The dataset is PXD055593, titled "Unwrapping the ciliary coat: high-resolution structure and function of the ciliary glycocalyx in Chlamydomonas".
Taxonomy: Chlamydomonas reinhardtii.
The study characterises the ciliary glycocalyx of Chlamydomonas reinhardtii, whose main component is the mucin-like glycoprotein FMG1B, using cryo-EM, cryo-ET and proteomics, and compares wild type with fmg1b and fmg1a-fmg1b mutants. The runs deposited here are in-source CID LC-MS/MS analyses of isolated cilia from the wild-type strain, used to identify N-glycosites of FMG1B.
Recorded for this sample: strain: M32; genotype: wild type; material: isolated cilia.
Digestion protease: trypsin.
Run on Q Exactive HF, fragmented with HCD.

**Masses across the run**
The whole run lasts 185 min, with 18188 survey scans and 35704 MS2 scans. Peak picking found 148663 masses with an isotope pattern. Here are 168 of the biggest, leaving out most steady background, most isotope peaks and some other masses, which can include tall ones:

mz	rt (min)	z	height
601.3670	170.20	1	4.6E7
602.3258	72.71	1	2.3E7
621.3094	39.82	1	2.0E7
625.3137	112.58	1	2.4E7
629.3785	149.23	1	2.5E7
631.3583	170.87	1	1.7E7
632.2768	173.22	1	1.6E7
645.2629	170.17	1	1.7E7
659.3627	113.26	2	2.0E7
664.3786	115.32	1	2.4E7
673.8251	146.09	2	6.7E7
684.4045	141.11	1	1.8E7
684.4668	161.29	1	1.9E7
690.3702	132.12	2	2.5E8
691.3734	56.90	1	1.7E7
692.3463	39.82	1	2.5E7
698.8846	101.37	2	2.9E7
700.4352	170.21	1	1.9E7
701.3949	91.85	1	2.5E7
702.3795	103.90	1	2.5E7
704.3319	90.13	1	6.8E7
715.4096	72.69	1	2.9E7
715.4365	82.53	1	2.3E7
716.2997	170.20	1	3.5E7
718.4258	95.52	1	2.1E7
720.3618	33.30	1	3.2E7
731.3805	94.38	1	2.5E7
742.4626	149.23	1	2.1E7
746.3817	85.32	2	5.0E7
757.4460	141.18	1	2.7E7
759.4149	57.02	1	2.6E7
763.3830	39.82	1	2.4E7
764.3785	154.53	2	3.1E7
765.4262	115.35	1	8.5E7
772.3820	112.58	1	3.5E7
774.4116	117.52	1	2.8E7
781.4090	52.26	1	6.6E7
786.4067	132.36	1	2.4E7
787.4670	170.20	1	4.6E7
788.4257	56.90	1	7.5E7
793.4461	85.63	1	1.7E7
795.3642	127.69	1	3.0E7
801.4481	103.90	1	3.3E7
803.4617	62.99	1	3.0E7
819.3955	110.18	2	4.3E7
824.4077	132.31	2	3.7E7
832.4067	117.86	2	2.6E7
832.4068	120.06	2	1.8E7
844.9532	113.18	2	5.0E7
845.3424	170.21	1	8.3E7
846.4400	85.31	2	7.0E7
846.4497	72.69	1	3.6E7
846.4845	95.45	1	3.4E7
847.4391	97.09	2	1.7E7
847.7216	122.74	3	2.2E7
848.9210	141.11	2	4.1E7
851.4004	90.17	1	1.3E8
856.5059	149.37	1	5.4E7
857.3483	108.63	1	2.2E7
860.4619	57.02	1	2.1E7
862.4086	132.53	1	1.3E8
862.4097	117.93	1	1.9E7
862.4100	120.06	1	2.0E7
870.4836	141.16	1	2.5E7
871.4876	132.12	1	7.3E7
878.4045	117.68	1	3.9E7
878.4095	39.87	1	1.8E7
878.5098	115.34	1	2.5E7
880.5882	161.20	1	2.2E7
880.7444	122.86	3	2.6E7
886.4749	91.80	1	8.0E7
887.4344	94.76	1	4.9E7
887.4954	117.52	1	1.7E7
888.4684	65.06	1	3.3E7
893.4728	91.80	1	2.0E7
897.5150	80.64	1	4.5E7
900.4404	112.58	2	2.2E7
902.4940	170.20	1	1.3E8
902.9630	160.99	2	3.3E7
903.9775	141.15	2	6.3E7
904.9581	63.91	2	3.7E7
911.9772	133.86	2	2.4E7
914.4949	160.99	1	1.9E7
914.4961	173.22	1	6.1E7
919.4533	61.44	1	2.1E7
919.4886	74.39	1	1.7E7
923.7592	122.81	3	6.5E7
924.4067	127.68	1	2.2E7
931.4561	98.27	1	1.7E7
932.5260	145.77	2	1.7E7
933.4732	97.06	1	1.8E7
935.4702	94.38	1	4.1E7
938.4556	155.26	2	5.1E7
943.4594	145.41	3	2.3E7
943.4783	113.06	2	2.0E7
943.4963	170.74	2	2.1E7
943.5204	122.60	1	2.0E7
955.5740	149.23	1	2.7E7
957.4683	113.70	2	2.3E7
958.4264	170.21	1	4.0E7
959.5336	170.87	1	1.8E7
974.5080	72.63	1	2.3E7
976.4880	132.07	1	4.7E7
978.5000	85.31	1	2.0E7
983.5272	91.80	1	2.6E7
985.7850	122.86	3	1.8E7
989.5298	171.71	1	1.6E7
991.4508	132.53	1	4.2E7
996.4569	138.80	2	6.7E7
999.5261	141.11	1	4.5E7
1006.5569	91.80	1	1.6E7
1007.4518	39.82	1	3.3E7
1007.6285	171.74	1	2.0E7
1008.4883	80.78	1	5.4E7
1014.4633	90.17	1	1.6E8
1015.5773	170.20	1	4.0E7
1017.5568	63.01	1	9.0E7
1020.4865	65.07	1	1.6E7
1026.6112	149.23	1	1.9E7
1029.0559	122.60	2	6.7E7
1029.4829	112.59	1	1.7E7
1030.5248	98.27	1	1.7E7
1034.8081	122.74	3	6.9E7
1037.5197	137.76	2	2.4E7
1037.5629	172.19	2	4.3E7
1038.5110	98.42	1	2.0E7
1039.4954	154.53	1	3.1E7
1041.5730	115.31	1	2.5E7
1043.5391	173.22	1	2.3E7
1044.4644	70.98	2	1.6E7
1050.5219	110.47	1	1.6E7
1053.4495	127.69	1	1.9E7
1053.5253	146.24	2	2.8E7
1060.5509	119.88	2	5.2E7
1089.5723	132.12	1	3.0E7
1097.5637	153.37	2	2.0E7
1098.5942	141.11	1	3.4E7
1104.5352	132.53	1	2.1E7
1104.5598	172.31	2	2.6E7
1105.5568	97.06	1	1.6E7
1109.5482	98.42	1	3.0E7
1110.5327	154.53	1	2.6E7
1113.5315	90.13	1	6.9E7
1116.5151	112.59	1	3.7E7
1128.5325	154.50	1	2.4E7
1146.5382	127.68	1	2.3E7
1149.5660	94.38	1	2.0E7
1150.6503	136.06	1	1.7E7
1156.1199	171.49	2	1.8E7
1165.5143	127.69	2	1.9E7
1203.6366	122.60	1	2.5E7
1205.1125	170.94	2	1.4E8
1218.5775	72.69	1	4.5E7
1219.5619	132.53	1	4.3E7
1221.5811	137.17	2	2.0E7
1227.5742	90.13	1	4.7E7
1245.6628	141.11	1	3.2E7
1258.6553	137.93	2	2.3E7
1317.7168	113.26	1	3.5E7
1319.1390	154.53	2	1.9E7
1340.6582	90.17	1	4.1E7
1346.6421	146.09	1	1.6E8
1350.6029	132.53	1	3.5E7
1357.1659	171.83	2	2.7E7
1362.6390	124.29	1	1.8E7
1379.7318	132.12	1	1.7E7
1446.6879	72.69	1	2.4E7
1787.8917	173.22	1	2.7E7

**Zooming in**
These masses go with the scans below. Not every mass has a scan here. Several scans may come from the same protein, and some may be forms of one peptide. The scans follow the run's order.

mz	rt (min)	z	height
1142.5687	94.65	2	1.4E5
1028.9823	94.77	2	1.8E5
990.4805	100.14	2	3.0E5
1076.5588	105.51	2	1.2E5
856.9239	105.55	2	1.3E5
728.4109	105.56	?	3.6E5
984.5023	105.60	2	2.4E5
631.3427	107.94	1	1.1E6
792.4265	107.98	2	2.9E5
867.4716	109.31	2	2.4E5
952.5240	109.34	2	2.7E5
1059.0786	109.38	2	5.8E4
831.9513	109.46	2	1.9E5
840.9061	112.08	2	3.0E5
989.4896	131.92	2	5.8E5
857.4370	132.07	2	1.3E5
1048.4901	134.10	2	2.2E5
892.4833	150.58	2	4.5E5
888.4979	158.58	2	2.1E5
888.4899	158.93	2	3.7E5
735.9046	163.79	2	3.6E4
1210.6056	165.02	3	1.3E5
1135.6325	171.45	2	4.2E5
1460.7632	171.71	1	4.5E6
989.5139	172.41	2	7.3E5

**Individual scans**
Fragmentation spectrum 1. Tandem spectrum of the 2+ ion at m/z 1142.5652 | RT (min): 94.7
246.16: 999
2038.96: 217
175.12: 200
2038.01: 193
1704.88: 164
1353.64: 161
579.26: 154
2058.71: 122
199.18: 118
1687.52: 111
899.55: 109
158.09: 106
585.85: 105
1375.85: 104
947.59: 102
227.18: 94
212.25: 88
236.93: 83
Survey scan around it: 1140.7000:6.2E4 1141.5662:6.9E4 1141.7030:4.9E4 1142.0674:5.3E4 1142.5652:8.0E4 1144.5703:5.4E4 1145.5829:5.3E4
Peak identities:
| m/z | ion |
|---|---|
| 158.09 | y1-NH3 |
| 175.12 | y1 |
| 199.18 | a2 |
| 227.18 | b2 |
| 246.16 | y2 |
| 579.26 | y5 |
| 1353.64 | y13-NH3 |
| 1704.88 | b17 |
| 2038.01 | b20 |
| 2038.96 | y20-H2O |
Likeliest peptide: LLAGQVEAMPPRPASADMSDAR isolated at M+1
ID confidence: about even, 55%
Source protein: Cilia- and flagella-associated protein 43 (CFAP43, A8JAF2), if the peptide is right

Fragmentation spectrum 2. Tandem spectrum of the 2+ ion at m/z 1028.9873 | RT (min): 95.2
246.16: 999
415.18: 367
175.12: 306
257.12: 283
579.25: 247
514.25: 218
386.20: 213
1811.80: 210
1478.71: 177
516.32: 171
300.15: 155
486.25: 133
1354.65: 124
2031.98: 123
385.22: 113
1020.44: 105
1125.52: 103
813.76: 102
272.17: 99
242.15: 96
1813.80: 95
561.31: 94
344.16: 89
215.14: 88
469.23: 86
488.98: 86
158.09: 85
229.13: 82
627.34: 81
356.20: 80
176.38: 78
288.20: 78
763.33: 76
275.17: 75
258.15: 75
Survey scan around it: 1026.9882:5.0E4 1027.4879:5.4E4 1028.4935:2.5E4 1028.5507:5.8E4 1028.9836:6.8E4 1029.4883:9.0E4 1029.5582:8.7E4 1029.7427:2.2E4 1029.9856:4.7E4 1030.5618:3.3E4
Peak identities:
| m/z | ion |
|---|---|
| 158.09 | y1-NH3 |
| 175.12 | y1 |
| 229.13 | a3 |
| 246.16 | y2 |
| 257.12 | b3 |
| 300.15 | int VEA |
| 344.16 | y3-NH3 |
| 356.20 | b4 |
| 579.25 | y5 |
| 1020.44 | y10 |
| 1478.71 | b15 |
| 1811.80 | b18 |
Likeliest peptide: AGQVEAMPPRPASADMSDAR
ID confidence: highly likely, 90%
Source protein: Cilia- and flagella-associated protein 43 (CFAP43, A8JAF2)

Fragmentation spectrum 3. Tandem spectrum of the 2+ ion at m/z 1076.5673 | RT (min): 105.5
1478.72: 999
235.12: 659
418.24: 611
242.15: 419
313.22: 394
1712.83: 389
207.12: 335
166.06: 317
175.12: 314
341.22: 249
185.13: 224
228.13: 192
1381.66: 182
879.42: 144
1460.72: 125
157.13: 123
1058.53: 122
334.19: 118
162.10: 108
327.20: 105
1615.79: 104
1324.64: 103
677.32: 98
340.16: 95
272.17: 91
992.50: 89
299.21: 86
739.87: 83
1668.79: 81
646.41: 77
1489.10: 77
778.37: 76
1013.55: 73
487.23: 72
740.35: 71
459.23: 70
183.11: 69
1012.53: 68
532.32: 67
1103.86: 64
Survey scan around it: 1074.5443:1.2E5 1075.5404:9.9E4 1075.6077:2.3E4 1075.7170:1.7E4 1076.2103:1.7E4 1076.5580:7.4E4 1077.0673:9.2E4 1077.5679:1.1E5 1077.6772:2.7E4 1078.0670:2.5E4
Peak identities:
| m/z | ion |
|---|---|
| 157.13 | a2 |
| 175.12 | y1 |
| 185.13 | b2 |
| 207.12 | int PH-CO |
| 228.13 | int AGV |
| 235.12 | int PH |
| 242.15 | b3 |
| 313.22 | a4 |
| 327.20 | int AGVV |
| 334.19 | int VPH |
| 340.16 | int PGGGA |
| 341.22 | b4 |
| 418.24 | y4 |
| 487.23 | int PGGGAF |
| 677.32 | y7 |
| 739.87 | y16 2+ |
| 778.37 | y8 |
| 879.42 | y9 |
| 992.50 | y10 |
| 1013.55 | b12 |
| 1324.64 | y14 |
| 1381.66 | y15 |
| 1460.72 | y16-H2O |
| 1478.72 | y16 |
| 1615.79 | y17 |
| 1712.83 | y18 |
Likeliest peptide: LAGVVPHPGGGAFLTTGSDGSVR
ID confidence: almost certain, 99%
Source protein: Cilia- and flagella-associated protein 43 (CFAP43, A8JAF2)

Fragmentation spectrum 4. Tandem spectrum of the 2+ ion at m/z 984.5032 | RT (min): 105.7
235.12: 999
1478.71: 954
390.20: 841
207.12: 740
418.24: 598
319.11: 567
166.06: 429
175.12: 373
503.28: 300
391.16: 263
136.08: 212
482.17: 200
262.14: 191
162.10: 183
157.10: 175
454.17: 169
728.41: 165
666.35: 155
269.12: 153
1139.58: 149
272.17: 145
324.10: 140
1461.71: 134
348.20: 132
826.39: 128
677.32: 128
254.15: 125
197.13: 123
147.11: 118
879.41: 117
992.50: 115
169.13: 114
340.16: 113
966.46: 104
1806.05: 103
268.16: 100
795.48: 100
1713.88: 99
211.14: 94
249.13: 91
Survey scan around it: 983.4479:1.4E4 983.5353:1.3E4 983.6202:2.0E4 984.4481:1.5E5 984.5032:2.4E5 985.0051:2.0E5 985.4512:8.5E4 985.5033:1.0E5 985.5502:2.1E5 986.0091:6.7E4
Relative to scan 3, the neutral mass is about 184.13 Da lighter. Shared peaks include scan 3's y1, y4, y7, y9, y10 and y16.
Peak identities:
| m/z | ion |
|---|---|
| 157.10 | b2 |
| 175.12 | y1 |
| 269.12 | int PGGG |
| 340.16 | int PGGGA |
| 418.24 | y4 |
| 677.32 | y7 |
| 879.41 | y9 |
| 992.50 | y10 |
| 1139.58 | y11 |
| 1461.71 | y16-NH3 |
| 1478.71 | y16 |
Likeliest peptide: GVVPHPGGGAFLTTGSDGSVR
ID confidence: highly likely, 90%
Source protein: Cilia- and flagella-associated protein 43 (CFAP43, A8JAF2)

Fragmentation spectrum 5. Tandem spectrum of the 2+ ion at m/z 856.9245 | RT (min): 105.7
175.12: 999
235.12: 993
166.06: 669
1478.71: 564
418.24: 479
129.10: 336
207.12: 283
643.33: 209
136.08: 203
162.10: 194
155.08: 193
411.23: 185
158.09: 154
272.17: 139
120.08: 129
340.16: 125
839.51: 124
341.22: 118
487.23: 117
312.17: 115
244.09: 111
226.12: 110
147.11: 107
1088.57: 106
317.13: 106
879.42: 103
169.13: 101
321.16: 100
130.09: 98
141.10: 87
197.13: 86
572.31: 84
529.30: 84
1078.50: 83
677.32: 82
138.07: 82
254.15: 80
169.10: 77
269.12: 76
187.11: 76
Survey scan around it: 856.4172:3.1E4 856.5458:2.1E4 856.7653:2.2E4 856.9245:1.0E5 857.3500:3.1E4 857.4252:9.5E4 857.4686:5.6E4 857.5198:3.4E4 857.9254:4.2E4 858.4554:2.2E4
Compared with scan 4, the neutral mass is about 255.16 Da lighter. The peaks in common include that scan's y1, y4, y7, y9 and y16.
Peak identities:
| m/z | ion |
|---|---|
| 120.08 | Imm-F |
| 155.08 | int PG |
| 158.09 | y1-NH3 |
| 169.10 | int SV-H2O |
| 175.12 | y1 |
| 187.11 | int SV |
| 207.12 | a2 |
| 235.12 | b2 |
| 269.12 | int PGGG |
| 340.16 | int PGGGA |
| 418.24 | y4 |
| 487.23 | int PGGGAF |
| 677.32 | y7 |
| 879.42 | y9 |
| 1478.71 | y16 |
Likeliest peptide: PHPGGGAFLTTGSDGSVR
ID confidence: highly likely, 90%
Source protein: Cilia- and flagella-associated protein 43 (CFAP43, A8JAF2)

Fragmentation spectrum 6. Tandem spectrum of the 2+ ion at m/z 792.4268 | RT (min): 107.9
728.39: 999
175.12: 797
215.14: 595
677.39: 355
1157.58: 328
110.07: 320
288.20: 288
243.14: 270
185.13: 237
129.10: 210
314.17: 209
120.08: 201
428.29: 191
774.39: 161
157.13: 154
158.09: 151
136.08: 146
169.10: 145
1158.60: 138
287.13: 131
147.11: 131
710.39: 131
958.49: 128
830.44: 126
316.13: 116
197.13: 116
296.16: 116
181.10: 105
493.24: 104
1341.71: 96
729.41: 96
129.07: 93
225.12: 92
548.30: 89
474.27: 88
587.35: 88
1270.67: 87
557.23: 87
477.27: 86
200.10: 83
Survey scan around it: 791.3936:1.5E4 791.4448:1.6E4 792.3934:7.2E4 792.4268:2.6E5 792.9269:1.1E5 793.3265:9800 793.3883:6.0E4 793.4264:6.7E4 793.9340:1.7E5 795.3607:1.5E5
Peak identities:
| m/z | ion |
|---|---|
| 157.13 | int IA-CO |
| 158.09 | y1-NH3 |
| 175.12 | y1 |
| 185.13 | int IA |
| 200.10 | int AQ |
| 215.14 | a2 |
| 225.12 | b2-H2O |
| 243.14 | b2 |
| 288.20 | y2 |
| 296.16 | b3-H2O |
| 314.17 | b3 |
| 474.27 | y4 |
| 587.35 | y5 |
| 830.44 | y7 |
| 958.49 | y8 |
| 1157.58 | y10 |
| 1270.67 | y11 |
| 1341.71 | y12 |
Likeliest peptide: EIALAQQNELGELR
ID confidence: almost certain, 99%
Source protein: Cilia- and flagella-associated protein 43 (CFAP43, A8JAF2)

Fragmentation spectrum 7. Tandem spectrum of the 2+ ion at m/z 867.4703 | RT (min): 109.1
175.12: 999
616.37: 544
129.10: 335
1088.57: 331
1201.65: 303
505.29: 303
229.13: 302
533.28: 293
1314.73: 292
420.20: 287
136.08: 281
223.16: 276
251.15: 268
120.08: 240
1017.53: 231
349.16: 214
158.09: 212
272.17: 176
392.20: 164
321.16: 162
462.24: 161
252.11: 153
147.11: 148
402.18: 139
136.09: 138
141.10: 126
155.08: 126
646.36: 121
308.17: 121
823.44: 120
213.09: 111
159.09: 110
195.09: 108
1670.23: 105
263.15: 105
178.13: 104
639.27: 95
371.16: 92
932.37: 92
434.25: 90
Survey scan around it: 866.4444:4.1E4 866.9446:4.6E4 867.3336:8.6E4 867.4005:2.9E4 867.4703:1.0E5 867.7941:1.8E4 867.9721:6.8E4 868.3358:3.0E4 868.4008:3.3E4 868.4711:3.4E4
Peak identities:
| m/z | ion |
|---|---|
| 141.10 | a2 |
| 155.08 | int PG |
| 158.09 | y1-NH3 |
| 175.12 | y1 |
| 195.09 | int GH |
| 223.16 | int HL-CO |
| 251.15 | int HL |
| 252.11 | int GGH |
| 308.17 | int GHL |
| 349.16 | int PGGH |
| 392.20 | a5 |
| 402.18 | b5-H2O |
| 420.20 | b5 |
| 462.24 | int PGGHL |
| 505.29 | a6 |
| 533.28 | b6 |
| 616.37 | y6 |
| 646.36 | b7 |
| 823.44 | y18-NH3 2+ |
| 1017.53 | y11 |
| 1088.57 | y12 |
| 1201.65 | y13 |
| 1314.73 | y14 |
Likeliest peptide: APGGHLLASGAADGTVALR
ID confidence: highly likely, 90%
Source protein: Cilia- and flagella-associated protein 43 (CFAP43, A8JAF2)

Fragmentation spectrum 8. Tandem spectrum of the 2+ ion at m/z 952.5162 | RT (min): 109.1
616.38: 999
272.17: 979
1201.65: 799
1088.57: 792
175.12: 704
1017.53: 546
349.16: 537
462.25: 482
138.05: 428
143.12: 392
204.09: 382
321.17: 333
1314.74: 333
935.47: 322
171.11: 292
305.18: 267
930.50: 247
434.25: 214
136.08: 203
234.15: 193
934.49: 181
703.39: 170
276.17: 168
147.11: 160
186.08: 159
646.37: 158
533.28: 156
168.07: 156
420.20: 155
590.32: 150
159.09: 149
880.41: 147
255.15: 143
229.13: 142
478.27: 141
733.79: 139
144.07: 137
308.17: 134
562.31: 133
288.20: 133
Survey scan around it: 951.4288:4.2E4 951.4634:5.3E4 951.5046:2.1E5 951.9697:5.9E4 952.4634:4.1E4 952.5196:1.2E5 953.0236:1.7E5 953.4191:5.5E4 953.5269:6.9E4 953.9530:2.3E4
Against scan 7, this peptide measures about 170.09 Da heavier. Recurring here: scan 7's y1, y6, y11, y12, y13 and y14. Moved by the same mass: that scan's b6 to 703.39 (b8 here).
Peak identities:
| m/z | ion |
|---|---|
| 143.12 | a2 |
| 171.11 | b2 |
| 175.12 | y1 |
| 288.20 | y2 |
| 308.17 | int GHL |
| 349.16 | int PGGH |
| 462.25 | int PGGHL |
| 616.38 | y6 |
| 703.39 | b8 |
| 930.50 | y10 |
| 1017.53 | y11 |
| 1088.57 | y12 |
| 1201.65 | y13 |
| 1314.74 | y14 |
Likeliest peptide: AVAPGGHLLASGAADGTVALR
ID confidence: highly likely, 90%
Source protein: Cilia- and flagella-associated protein 43 (CFAP43, A8JAF2)

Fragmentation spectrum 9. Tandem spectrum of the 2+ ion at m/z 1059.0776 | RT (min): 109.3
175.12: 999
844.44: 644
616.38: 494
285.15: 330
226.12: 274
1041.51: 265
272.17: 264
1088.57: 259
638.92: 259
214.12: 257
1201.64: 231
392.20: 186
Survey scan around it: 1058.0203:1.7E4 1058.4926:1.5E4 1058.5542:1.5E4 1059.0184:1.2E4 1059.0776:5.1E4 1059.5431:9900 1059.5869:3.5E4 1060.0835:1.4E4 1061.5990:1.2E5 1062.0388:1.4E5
Against scan 8, this peptide measures about 213.12 Da heavier. Shared peaks include scan 8's y1, y6, y12 and y13.
Peak identities:
| m/z | ion |
|---|---|
| 175.12 | y1 |
| 214.12 | b3 |
| 226.12 | int APG |
| 285.15 | b4 |
| 616.38 | y6 |
| 1088.57 | y12 |
| 1201.64 | y13 |
Likeliest peptide: GGVAVAPGGHLLASGAADGTVALR
ID confidence: highly likely, 90%
Source protein: Cilia- and flagella-associated protein 43 (CFAP43, A8JAF2)

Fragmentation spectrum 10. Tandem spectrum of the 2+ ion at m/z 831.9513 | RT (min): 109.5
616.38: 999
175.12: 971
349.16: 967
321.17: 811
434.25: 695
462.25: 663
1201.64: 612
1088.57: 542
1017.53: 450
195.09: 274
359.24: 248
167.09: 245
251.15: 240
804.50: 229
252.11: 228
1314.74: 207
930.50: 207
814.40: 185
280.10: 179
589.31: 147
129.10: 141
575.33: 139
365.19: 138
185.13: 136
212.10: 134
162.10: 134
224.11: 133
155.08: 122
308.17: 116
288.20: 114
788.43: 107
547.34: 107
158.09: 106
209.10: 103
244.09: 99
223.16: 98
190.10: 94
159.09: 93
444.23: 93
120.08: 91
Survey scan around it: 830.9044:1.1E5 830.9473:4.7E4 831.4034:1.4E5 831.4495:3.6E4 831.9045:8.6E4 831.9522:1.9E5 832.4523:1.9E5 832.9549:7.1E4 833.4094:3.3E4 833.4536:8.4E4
Relative to scan 7, the neutral mass is about 71.04 Da lighter. The peaks in common include scan 7's y1, y6, y11, y12, y13 and y14. Shifted by that mass: that scan's b5 to 349.16 (b4 here), b6 to 462.25 (b5 here), b7 to 575.33 (b6 here).
Peak identities:
| m/z | ion |
|---|---|
| 155.08 | b2 |
| 158.09 | y1-NH3 |
| 167.09 | int GH-CO |
| 175.12 | y1 |
| 185.13 | int LA |
| 195.09 | int GH |
| 212.10 | b3 |
| 223.16 | int HL-CO |
| 244.09 | int ADG |
| 251.15 | int HL |
| 252.11 | int GGH |
| 288.20 | y2 |
| 308.17 | int GHL |
| 321.17 | a4 |
| 349.16 | b4 |
| 359.24 | y3 |
| 365.19 | int GGHL |
| 434.25 | a5 |
| 444.23 | b5-H2O |
| 462.25 | b5 |
| 547.34 | a6 |
| 575.33 | b6 |
| 616.38 | y6 |
| 930.50 | y10 |
| 1017.53 | y11 |
| 1088.57 | y12 |
| 1201.64 | y13 |
| 1314.74 | y14 |
Likeliest peptide: PGGHLLASGAADGTVALR
ID confidence: almost certain, 99%
Source protein: Cilia- and flagella-associated protein 43 (CFAP43, A8JAF2)

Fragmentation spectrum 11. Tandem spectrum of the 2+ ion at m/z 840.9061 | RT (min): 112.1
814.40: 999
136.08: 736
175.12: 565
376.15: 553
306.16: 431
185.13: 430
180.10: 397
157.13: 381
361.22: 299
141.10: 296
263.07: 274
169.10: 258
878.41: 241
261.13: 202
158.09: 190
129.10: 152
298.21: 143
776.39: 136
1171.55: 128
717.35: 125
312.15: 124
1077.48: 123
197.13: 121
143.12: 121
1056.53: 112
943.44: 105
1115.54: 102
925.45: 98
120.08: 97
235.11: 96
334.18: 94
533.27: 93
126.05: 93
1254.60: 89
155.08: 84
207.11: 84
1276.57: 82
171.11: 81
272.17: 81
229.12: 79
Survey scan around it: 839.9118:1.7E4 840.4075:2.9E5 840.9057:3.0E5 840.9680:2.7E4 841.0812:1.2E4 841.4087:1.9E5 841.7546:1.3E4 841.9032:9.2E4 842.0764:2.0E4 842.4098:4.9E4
Peak identities:
| m/z | ion |
|---|---|
| 136.08 | Imm-Y |
| 143.12 | a2 |
| 158.09 | y1-NH3 |
| 171.11 | b2 |
| 175.12 | y1 |
| 306.16 | y2 |
| 334.18 | b3 |
| 1077.48 | y9 |
| 1171.55 | b11-H2O |
| 1276.57 | y11 |
Likeliest peptide: GIYAAQWEAQAADMR
ID confidence: highly likely, 90%
Source protein: Cilia- and flagella-associated protein 43 (CFAP43, A8JAF2)

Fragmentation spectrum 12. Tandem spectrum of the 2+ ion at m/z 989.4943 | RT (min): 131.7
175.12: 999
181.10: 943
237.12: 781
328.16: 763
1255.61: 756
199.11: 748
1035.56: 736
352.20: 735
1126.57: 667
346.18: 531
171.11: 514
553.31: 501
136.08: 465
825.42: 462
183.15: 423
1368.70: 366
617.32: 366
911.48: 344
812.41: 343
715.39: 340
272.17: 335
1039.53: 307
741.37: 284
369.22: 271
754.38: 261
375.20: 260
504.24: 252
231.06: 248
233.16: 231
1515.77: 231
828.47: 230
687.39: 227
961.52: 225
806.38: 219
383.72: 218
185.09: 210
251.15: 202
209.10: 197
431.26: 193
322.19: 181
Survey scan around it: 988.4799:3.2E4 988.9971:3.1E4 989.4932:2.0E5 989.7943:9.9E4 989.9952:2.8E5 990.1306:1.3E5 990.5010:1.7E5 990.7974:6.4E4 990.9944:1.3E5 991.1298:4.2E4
Peak identities:
| m/z | ion |
|---|---|
| 136.08 | Imm-Y |
| 171.11 | int AV |
| 175.12 | y1 |
| 181.10 | int PT-H2O |
| 185.09 | int PS |
| 199.11 | int PT |
| 237.12 | a2 |
| 272.17 | y2 |
| 328.16 | int PTF-H2O |
| 346.18 | int PTF |
| 352.20 | y3-NH3 |
| 369.22 | y3 |
| 553.31 | y5 |
| 741.37 | y7 |
| 812.41 | y8 |
| 911.48 | y9 |
| 1039.53 | y11 |
| 1126.57 | y12 |
| 1255.61 | y13 |
| 1368.70 | y14 |
| 1515.77 | y15 |
Likeliest peptide: TYPTFIESGAVAGMPSPPR
ID confidence: almost certain, 99%
Source protein: Cilia- and flagella-associated protein 43 (CFAP43, A8JAF2)

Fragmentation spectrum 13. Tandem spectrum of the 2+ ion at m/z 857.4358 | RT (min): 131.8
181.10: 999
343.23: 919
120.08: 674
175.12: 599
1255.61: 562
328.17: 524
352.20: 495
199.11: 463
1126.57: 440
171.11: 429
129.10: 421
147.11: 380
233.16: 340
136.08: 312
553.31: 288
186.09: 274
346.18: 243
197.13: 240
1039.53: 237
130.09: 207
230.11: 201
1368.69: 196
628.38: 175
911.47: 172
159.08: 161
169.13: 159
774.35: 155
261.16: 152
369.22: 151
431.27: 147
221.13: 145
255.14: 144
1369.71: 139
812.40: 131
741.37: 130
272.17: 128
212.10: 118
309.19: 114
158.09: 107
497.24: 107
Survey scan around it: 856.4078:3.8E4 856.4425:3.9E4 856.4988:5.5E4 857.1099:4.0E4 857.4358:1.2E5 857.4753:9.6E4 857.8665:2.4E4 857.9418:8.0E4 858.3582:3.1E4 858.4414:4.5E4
Relative to scan 12, this peptide measures about 264.12 Da lighter. Shared peaks include scan 12's y5, y7, y8, y9, y11, y12, y13 and y14.
Peak identities:
| m/z | ion |
|---|---|
| 120.08 | Imm-F |
| 158.09 | y1-NH3 |
| 171.11 | a2 |
| 175.12 | y1 |
| 181.10 | b2-H2O |
| 199.11 | b2 |
| 233.16 | int FI-CO |
| 255.14 | y2-NH3 |
| 261.16 | int FI |
| 272.17 | y2 |
| 328.17 | b3-H2O |
| 346.18 | b3 |
| 352.20 | y3-NH3 |
| 369.22 | y3 |
| 553.31 | y5 |
| 741.37 | y7 |
| 812.40 | y8 |
| 911.47 | y9 |
| 1039.53 | y11 |
| 1126.57 | y12 |
| 1255.61 | y13 |
| 1368.69 | y14 |
Likeliest peptide: PTFIESGAVAGMPSPPR
ID confidence: almost certain, 99%
Source protein: Cilia- and flagella-associated protein 43 (CFAP43, A8JAF2)

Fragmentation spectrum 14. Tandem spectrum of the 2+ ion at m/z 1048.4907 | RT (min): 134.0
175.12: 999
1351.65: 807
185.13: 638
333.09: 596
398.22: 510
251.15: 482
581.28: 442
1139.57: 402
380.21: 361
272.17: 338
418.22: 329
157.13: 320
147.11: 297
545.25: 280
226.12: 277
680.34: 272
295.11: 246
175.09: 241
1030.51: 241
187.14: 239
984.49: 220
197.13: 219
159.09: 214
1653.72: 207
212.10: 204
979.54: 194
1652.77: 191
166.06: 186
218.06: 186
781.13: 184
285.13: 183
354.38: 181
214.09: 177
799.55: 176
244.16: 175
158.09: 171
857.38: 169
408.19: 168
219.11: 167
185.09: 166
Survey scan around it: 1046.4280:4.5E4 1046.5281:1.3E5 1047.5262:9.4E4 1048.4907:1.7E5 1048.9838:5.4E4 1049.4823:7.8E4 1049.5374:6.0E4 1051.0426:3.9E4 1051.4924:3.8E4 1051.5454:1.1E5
Peak identities:
| m/z | ion |
|---|---|
| 157.13 | a2 |
| 158.09 | y1-NH3 |
| 159.09 | Imm-W |
| 175.12 | y1 |
| 185.13 | b2 |
| 218.06 | int C(+57.02)G |
| 333.09 | int C(+57.02)GD |
| 418.22 | y3 |
| 581.28 | y4 |
| 680.34 | y5 |
| 979.54 | y8 |
| 1139.57 | y9 |
| 1351.65 | y11 |
| 1652.77 | y14 |
Likeliest peptide: LAVC(+57.02)GDEPDC(+57.02)SVIVYGWR
ID confidence: almost certain, 99%
Source protein: Cilia- and flagella-associated protein 43 (CFAP43, A8JAF2)

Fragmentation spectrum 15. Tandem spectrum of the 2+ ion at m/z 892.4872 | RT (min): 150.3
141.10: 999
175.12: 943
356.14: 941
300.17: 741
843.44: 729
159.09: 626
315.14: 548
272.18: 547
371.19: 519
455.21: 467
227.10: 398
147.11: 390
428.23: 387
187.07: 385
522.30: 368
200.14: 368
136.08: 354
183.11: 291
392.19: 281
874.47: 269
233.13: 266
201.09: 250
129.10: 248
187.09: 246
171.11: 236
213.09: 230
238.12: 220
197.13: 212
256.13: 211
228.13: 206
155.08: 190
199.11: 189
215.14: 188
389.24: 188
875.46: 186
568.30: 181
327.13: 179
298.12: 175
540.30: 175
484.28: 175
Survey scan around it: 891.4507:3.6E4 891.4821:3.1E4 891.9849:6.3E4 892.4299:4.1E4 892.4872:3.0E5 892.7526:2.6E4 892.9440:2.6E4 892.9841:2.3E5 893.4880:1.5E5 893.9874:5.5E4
Peak identities:
| m/z | ion |
|---|---|
| 129.10 | y1-H2O |
| 147.11 | y1 |
| 159.09 | Imm-W |
| 272.18 | a2 |
| 300.17 | b2 |
| 356.14 | int PEE |
| 389.24 | y3 |
| 428.23 | b3 |
| 568.30 | int PEEVL |
| 843.44 | y7 |
Likeliest peptide: IWQVAETLPEEVLEK
ID confidence: highly likely, 90%
Source protein: a variant or close relative of NAD(P)H dehydrogenase (quinone) (CHLRE_10g456050v5, Q19VH4)

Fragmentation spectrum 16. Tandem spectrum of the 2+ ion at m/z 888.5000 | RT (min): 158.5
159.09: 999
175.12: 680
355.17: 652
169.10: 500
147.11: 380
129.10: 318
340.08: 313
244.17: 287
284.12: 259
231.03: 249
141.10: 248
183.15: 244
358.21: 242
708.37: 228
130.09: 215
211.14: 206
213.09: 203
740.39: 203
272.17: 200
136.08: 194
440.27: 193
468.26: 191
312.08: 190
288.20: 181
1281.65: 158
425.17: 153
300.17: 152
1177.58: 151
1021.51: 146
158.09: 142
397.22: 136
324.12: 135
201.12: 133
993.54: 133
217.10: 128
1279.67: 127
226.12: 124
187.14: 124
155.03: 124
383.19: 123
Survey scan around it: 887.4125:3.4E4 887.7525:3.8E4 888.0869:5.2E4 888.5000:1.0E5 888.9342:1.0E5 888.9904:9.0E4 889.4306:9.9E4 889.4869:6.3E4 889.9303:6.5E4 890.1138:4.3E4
Peak identities:
| m/z | ion |
|---|---|
| 129.10 | y1-H2O |
| 130.09 | y1-NH3 |
| 141.10 | a2 |
| 147.11 | y1 |
| 159.09 | Imm-W |
| 169.10 | b2 |
| 213.09 | int PD |
| 244.17 | y2 |
| 272.17 | int WL-CO |
| 284.12 | int PDA |
| 300.17 | int WL |
| 355.17 | b3 |
| 358.21 | y3 |
| 383.19 | int GVEP |
| 468.26 | b4 |
| 740.39 | y7 |
Likeliest peptide: PAWLVALGVEPDAVNPK
ID confidence: about even, 55%
Source protein: Cilia- and flagella-associated protein 43 (CFAP43, A8JAF2), if the peptide is right

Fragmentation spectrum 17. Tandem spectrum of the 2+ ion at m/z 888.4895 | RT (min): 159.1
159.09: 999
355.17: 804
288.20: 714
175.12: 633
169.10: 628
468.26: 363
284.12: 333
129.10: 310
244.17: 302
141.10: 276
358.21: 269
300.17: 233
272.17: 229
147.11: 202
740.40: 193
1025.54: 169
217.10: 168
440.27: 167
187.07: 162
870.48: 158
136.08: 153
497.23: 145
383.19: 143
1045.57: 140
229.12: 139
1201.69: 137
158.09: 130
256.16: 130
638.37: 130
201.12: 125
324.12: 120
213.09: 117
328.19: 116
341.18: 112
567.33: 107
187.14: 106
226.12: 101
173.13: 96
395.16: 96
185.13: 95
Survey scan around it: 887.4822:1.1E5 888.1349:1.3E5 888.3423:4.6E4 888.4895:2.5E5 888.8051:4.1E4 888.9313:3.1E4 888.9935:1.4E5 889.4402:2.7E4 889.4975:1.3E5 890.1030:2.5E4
Peak identities:
| m/z | ion |
|---|---|
| 129.10 | y1-H2O |
| 141.10 | a2 |
| 147.11 | y1 |
| 159.09 | Imm-W |
| 169.10 | b2 |
| 185.13 | int AL |
| 187.07 | int DA |
| 201.12 | int VE-CO |
| 213.09 | int PD |
| 229.12 | int VE |
| 244.17 | y2 |
| 272.17 | int WL-CO |
| 284.12 | int PDA |
| 300.17 | int WL |
| 341.18 | y3-NH3 |
| 355.17 | b3 |
| 358.21 | y3 |
| 383.19 | int GVEP |
| 440.27 | a4 |
| 468.26 | b4 |
| 497.23 | int PDAVN |
| 567.33 | b5 |
| 638.37 | b6 |
| 740.40 | y7 |
| 1025.54 | y10 |
Likeliest peptide: PAWLVALGVEPDAVNPK
ID confidence: almost certain, 99%
Source protein: Cilia- and flagella-associated protein 43 (CFAP43, A8JAF2)

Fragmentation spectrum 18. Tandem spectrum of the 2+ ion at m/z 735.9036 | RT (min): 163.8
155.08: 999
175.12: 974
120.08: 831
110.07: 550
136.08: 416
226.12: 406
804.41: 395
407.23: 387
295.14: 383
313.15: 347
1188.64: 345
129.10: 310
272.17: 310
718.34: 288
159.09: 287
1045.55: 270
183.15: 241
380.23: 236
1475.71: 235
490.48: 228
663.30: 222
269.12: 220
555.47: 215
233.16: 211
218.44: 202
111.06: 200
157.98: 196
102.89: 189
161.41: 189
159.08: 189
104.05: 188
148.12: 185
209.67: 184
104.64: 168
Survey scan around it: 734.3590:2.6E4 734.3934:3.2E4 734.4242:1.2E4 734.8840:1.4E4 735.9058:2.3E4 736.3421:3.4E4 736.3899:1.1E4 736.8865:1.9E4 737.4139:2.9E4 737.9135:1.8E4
Peak identities:
| m/z | ion |
|---|---|
| 155.08 | b2 |
| 175.12 | y1 |
| 226.12 | b3 |
| 295.14 | b4-H2O |
| 313.15 | b4 |
| 804.41 | y8 |
| 1045.55 | y11 |
Likeliest peptide: PGASLAAVGSETGVVR
ID confidence: highly likely, 90%
Source protein: Cilia- and flagella-associated protein 43 (CFAP43, A8JAF2)

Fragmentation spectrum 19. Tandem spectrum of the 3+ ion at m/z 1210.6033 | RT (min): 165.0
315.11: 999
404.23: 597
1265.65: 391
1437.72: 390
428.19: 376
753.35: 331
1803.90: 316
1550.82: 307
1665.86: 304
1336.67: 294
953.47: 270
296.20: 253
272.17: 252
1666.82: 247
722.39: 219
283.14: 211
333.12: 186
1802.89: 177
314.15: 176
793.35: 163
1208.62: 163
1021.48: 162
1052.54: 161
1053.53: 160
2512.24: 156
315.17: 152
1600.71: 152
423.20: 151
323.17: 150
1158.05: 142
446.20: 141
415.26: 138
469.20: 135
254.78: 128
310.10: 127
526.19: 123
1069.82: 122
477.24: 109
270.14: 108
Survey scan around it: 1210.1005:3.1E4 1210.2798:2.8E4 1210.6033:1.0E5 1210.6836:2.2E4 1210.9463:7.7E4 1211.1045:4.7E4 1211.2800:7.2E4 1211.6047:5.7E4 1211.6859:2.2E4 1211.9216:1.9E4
Peak identities:
| m/z | ion |
|---|---|
| 315.11 | b3-H2O |
| 333.12 | b3 |
| 404.23 | y4 |
| 415.26 | int SLIT |
| 423.20 | int GLHD |
| 428.19 | b4-H2O |
| 446.20 | b4 |
| 477.24 | y9 2+ |
| 753.35 | y7 |
| 953.47 | y9 |
| 1052.54 | y10 |
| 1208.62 | y12 |
| 1265.65 | y13 |
| 1336.67 | y14 |
| 1437.72 | y15 |
| 1550.82 | y16 |
| 1665.86 | y17 |
| 1802.89 | y18 |
| 1803.90 | y18 isotope |
Likeliest peptide: NMSLITLAAQQGGDGAGAGLHDITAGGVVTVSFDATGR isolated at M+1
ID confidence: about even, 50%
Alternatives: NMSLITLAAQ(+0.98)QGGDGAGAGLHDITAGGVVTVSFDATGR (less likely, 20%); NMSLITLAAQQ(+0.98)GGDGAGAGLHDITAGGVVTVSFDATGR (less likely, 20%)
The extra dalton could be deamidation or an isotope peak.
Source protein: Cilia- and flagella-associated protein 43 (CFAP43, A8JAF2)

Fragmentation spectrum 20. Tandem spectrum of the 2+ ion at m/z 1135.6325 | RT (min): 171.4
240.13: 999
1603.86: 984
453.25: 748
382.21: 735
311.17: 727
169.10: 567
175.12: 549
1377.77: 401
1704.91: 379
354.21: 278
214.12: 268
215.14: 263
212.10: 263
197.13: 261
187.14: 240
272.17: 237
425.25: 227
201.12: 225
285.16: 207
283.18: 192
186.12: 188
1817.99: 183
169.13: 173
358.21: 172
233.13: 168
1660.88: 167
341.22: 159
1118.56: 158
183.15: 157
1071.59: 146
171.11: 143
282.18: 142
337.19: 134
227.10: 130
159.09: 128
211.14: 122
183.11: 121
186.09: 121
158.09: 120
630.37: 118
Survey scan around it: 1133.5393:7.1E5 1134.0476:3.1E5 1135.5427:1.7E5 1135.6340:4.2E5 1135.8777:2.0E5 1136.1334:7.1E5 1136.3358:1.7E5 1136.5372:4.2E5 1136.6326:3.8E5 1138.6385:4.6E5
Peak identities:
| m/z | ion |
|---|---|
| 158.09 | y1-NH3 |
| 159.09 | Imm-W |
| 169.10 | b2 |
| 171.11 | int LG |
| 175.12 | y1 |
| 183.11 | int LS-H2O |
| 183.15 | int PL-CO |
| 187.14 | int IT-CO |
| 197.13 | int IT-H2O |
| 201.12 | int LS |
| 211.14 | int PL |
| 214.12 | int AAA |
| 215.14 | int IT |
| 227.10 | int PE |
| 240.13 | b3 |
| 282.18 | int PLA |
| 283.18 | a4 |
| 285.16 | int AAAA |
| 311.17 | b4 |
| 354.21 | a5 |
| 382.21 | b5 |
| 425.25 | a6 |
| 453.25 | b6 |
| 630.37 | y5 |
| 1377.77 | y12 |
| 1603.86 | y14 |
| 1704.91 | y15 |
| 1817.99 | y16 |
Likeliest peptide: PAAAAAITPEPLALSHEVWLGR
ID confidence: highly likely, 90%
Source protein: Cilia- and flagella-associated protein 43 (CFAP43, A8JAF2)

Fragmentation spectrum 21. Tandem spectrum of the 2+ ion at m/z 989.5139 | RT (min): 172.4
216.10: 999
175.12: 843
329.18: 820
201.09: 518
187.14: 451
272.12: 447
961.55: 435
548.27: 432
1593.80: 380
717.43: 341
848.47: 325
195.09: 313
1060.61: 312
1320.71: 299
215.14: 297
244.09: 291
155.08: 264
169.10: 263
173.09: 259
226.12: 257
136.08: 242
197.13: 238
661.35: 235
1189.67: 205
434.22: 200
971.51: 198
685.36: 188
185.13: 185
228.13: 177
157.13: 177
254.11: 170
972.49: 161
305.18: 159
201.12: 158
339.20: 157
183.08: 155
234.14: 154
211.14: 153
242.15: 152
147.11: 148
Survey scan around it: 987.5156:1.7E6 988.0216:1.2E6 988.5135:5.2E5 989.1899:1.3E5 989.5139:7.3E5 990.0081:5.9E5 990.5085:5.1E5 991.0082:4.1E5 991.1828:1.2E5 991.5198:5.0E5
Peak identities:
| m/z | ion |
|---|---|
| 173.09 | a2 |
| 175.12 | y1 |
| 183.08 | b2-H2O |
| 201.09 | b2 |
| 242.15 | int ALG |
| 254.11 | b3-H2O |
| 272.12 | b3 |
| 329.18 | int ALGS |
| 717.43 | y7 |
| 848.47 | y8 |
| 961.55 | y9 |
| 1060.61 | y10 |
| 1189.67 | y11 |
| 1320.71 | y12 |
| 1593.80 | y15 |
Likeliest peptide: EAALGSEMEVLMGSITALR
ID confidence: almost certain, 99%
Source protein: Cilia- and flagella-associated protein 43 (CFAP43, A8JAF2)

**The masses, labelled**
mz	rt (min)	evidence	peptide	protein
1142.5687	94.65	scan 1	LLAGQVEAMPPRPASADMSDAR isolated at M+1 (uncertain)	CFAP43, if the peptide is right
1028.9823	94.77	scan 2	AGQVEAMPPRPASADMSDAR	CFAP43
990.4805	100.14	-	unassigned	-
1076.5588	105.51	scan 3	LAGVVPHPGGGAFLTTGSDGSVR	CFAP43
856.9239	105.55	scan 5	PHPGGGAFLTTGSDGSVR	CFAP43
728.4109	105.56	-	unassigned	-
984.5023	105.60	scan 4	GVVPHPGGGAFLTTGSDGSVR	CFAP43
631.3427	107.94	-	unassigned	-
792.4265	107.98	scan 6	EIALAQQNELGELR	CFAP43
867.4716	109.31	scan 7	APGGHLLASGAADGTVALR	CFAP43
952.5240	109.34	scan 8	AVAPGGHLLASGAADGTVALR	CFAP43
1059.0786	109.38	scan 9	GGVAVAPGGHLLASGAADGTVALR	CFAP43
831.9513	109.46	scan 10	PGGHLLASGAADGTVALR	CFAP43
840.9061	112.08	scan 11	GIYAAQWEAQAADMR	CFAP43
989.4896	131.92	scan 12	TYPTFIESGAVAGMPSPPR	CFAP43
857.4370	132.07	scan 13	PTFIESGAVAGMPSPPR	CFAP43
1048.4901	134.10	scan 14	LAVC(+57.02)GDEPDC(+57.02)SVIVYGWR	CFAP43
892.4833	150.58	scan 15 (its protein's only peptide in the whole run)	IWQVAETLPEEVLEK	a variant or close relative of NAD(P)H dehydrogenase (quinone) (Q19VH4) (rests on one peptide)
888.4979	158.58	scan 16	PAWLVALGVEPDAVNPK (uncertain)	CFAP43, if the peptide is right
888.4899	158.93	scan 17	PAWLVALGVEPDAVNPK	CFAP43
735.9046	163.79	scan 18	PGASLAAVGSETGVVR	CFAP43
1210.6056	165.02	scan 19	NMSLITLAAQQGGDGAGAGLHDITAGGVVTVSFDATGR isolated at M+1 (uncertain)	CFAP43
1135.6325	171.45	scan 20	PAAAAAITPEPLALSHEVWLGR	CFAP43
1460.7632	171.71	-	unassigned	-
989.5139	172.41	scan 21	EAALGSEMEVLMGSITALR	CFAP43

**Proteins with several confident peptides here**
- Scans 2, 3, 4, 5, 6, 7, 8, 9, 10, 11, 12, 13, 14, 17, 18, 19, 20 and 21: 18 peptides of Cilia- and flagella-associated protein 43 (CFAP43, A8JAF2). These scans cover residues 139-156, 339-360, 418-440, 467-482, 703-764, 1075-1091, 1432-1450, 1468-1487, 1521-1535, 1656-1669 and 1679-1697 of its 1719 residues. Scans 1 and 16 may belong here too.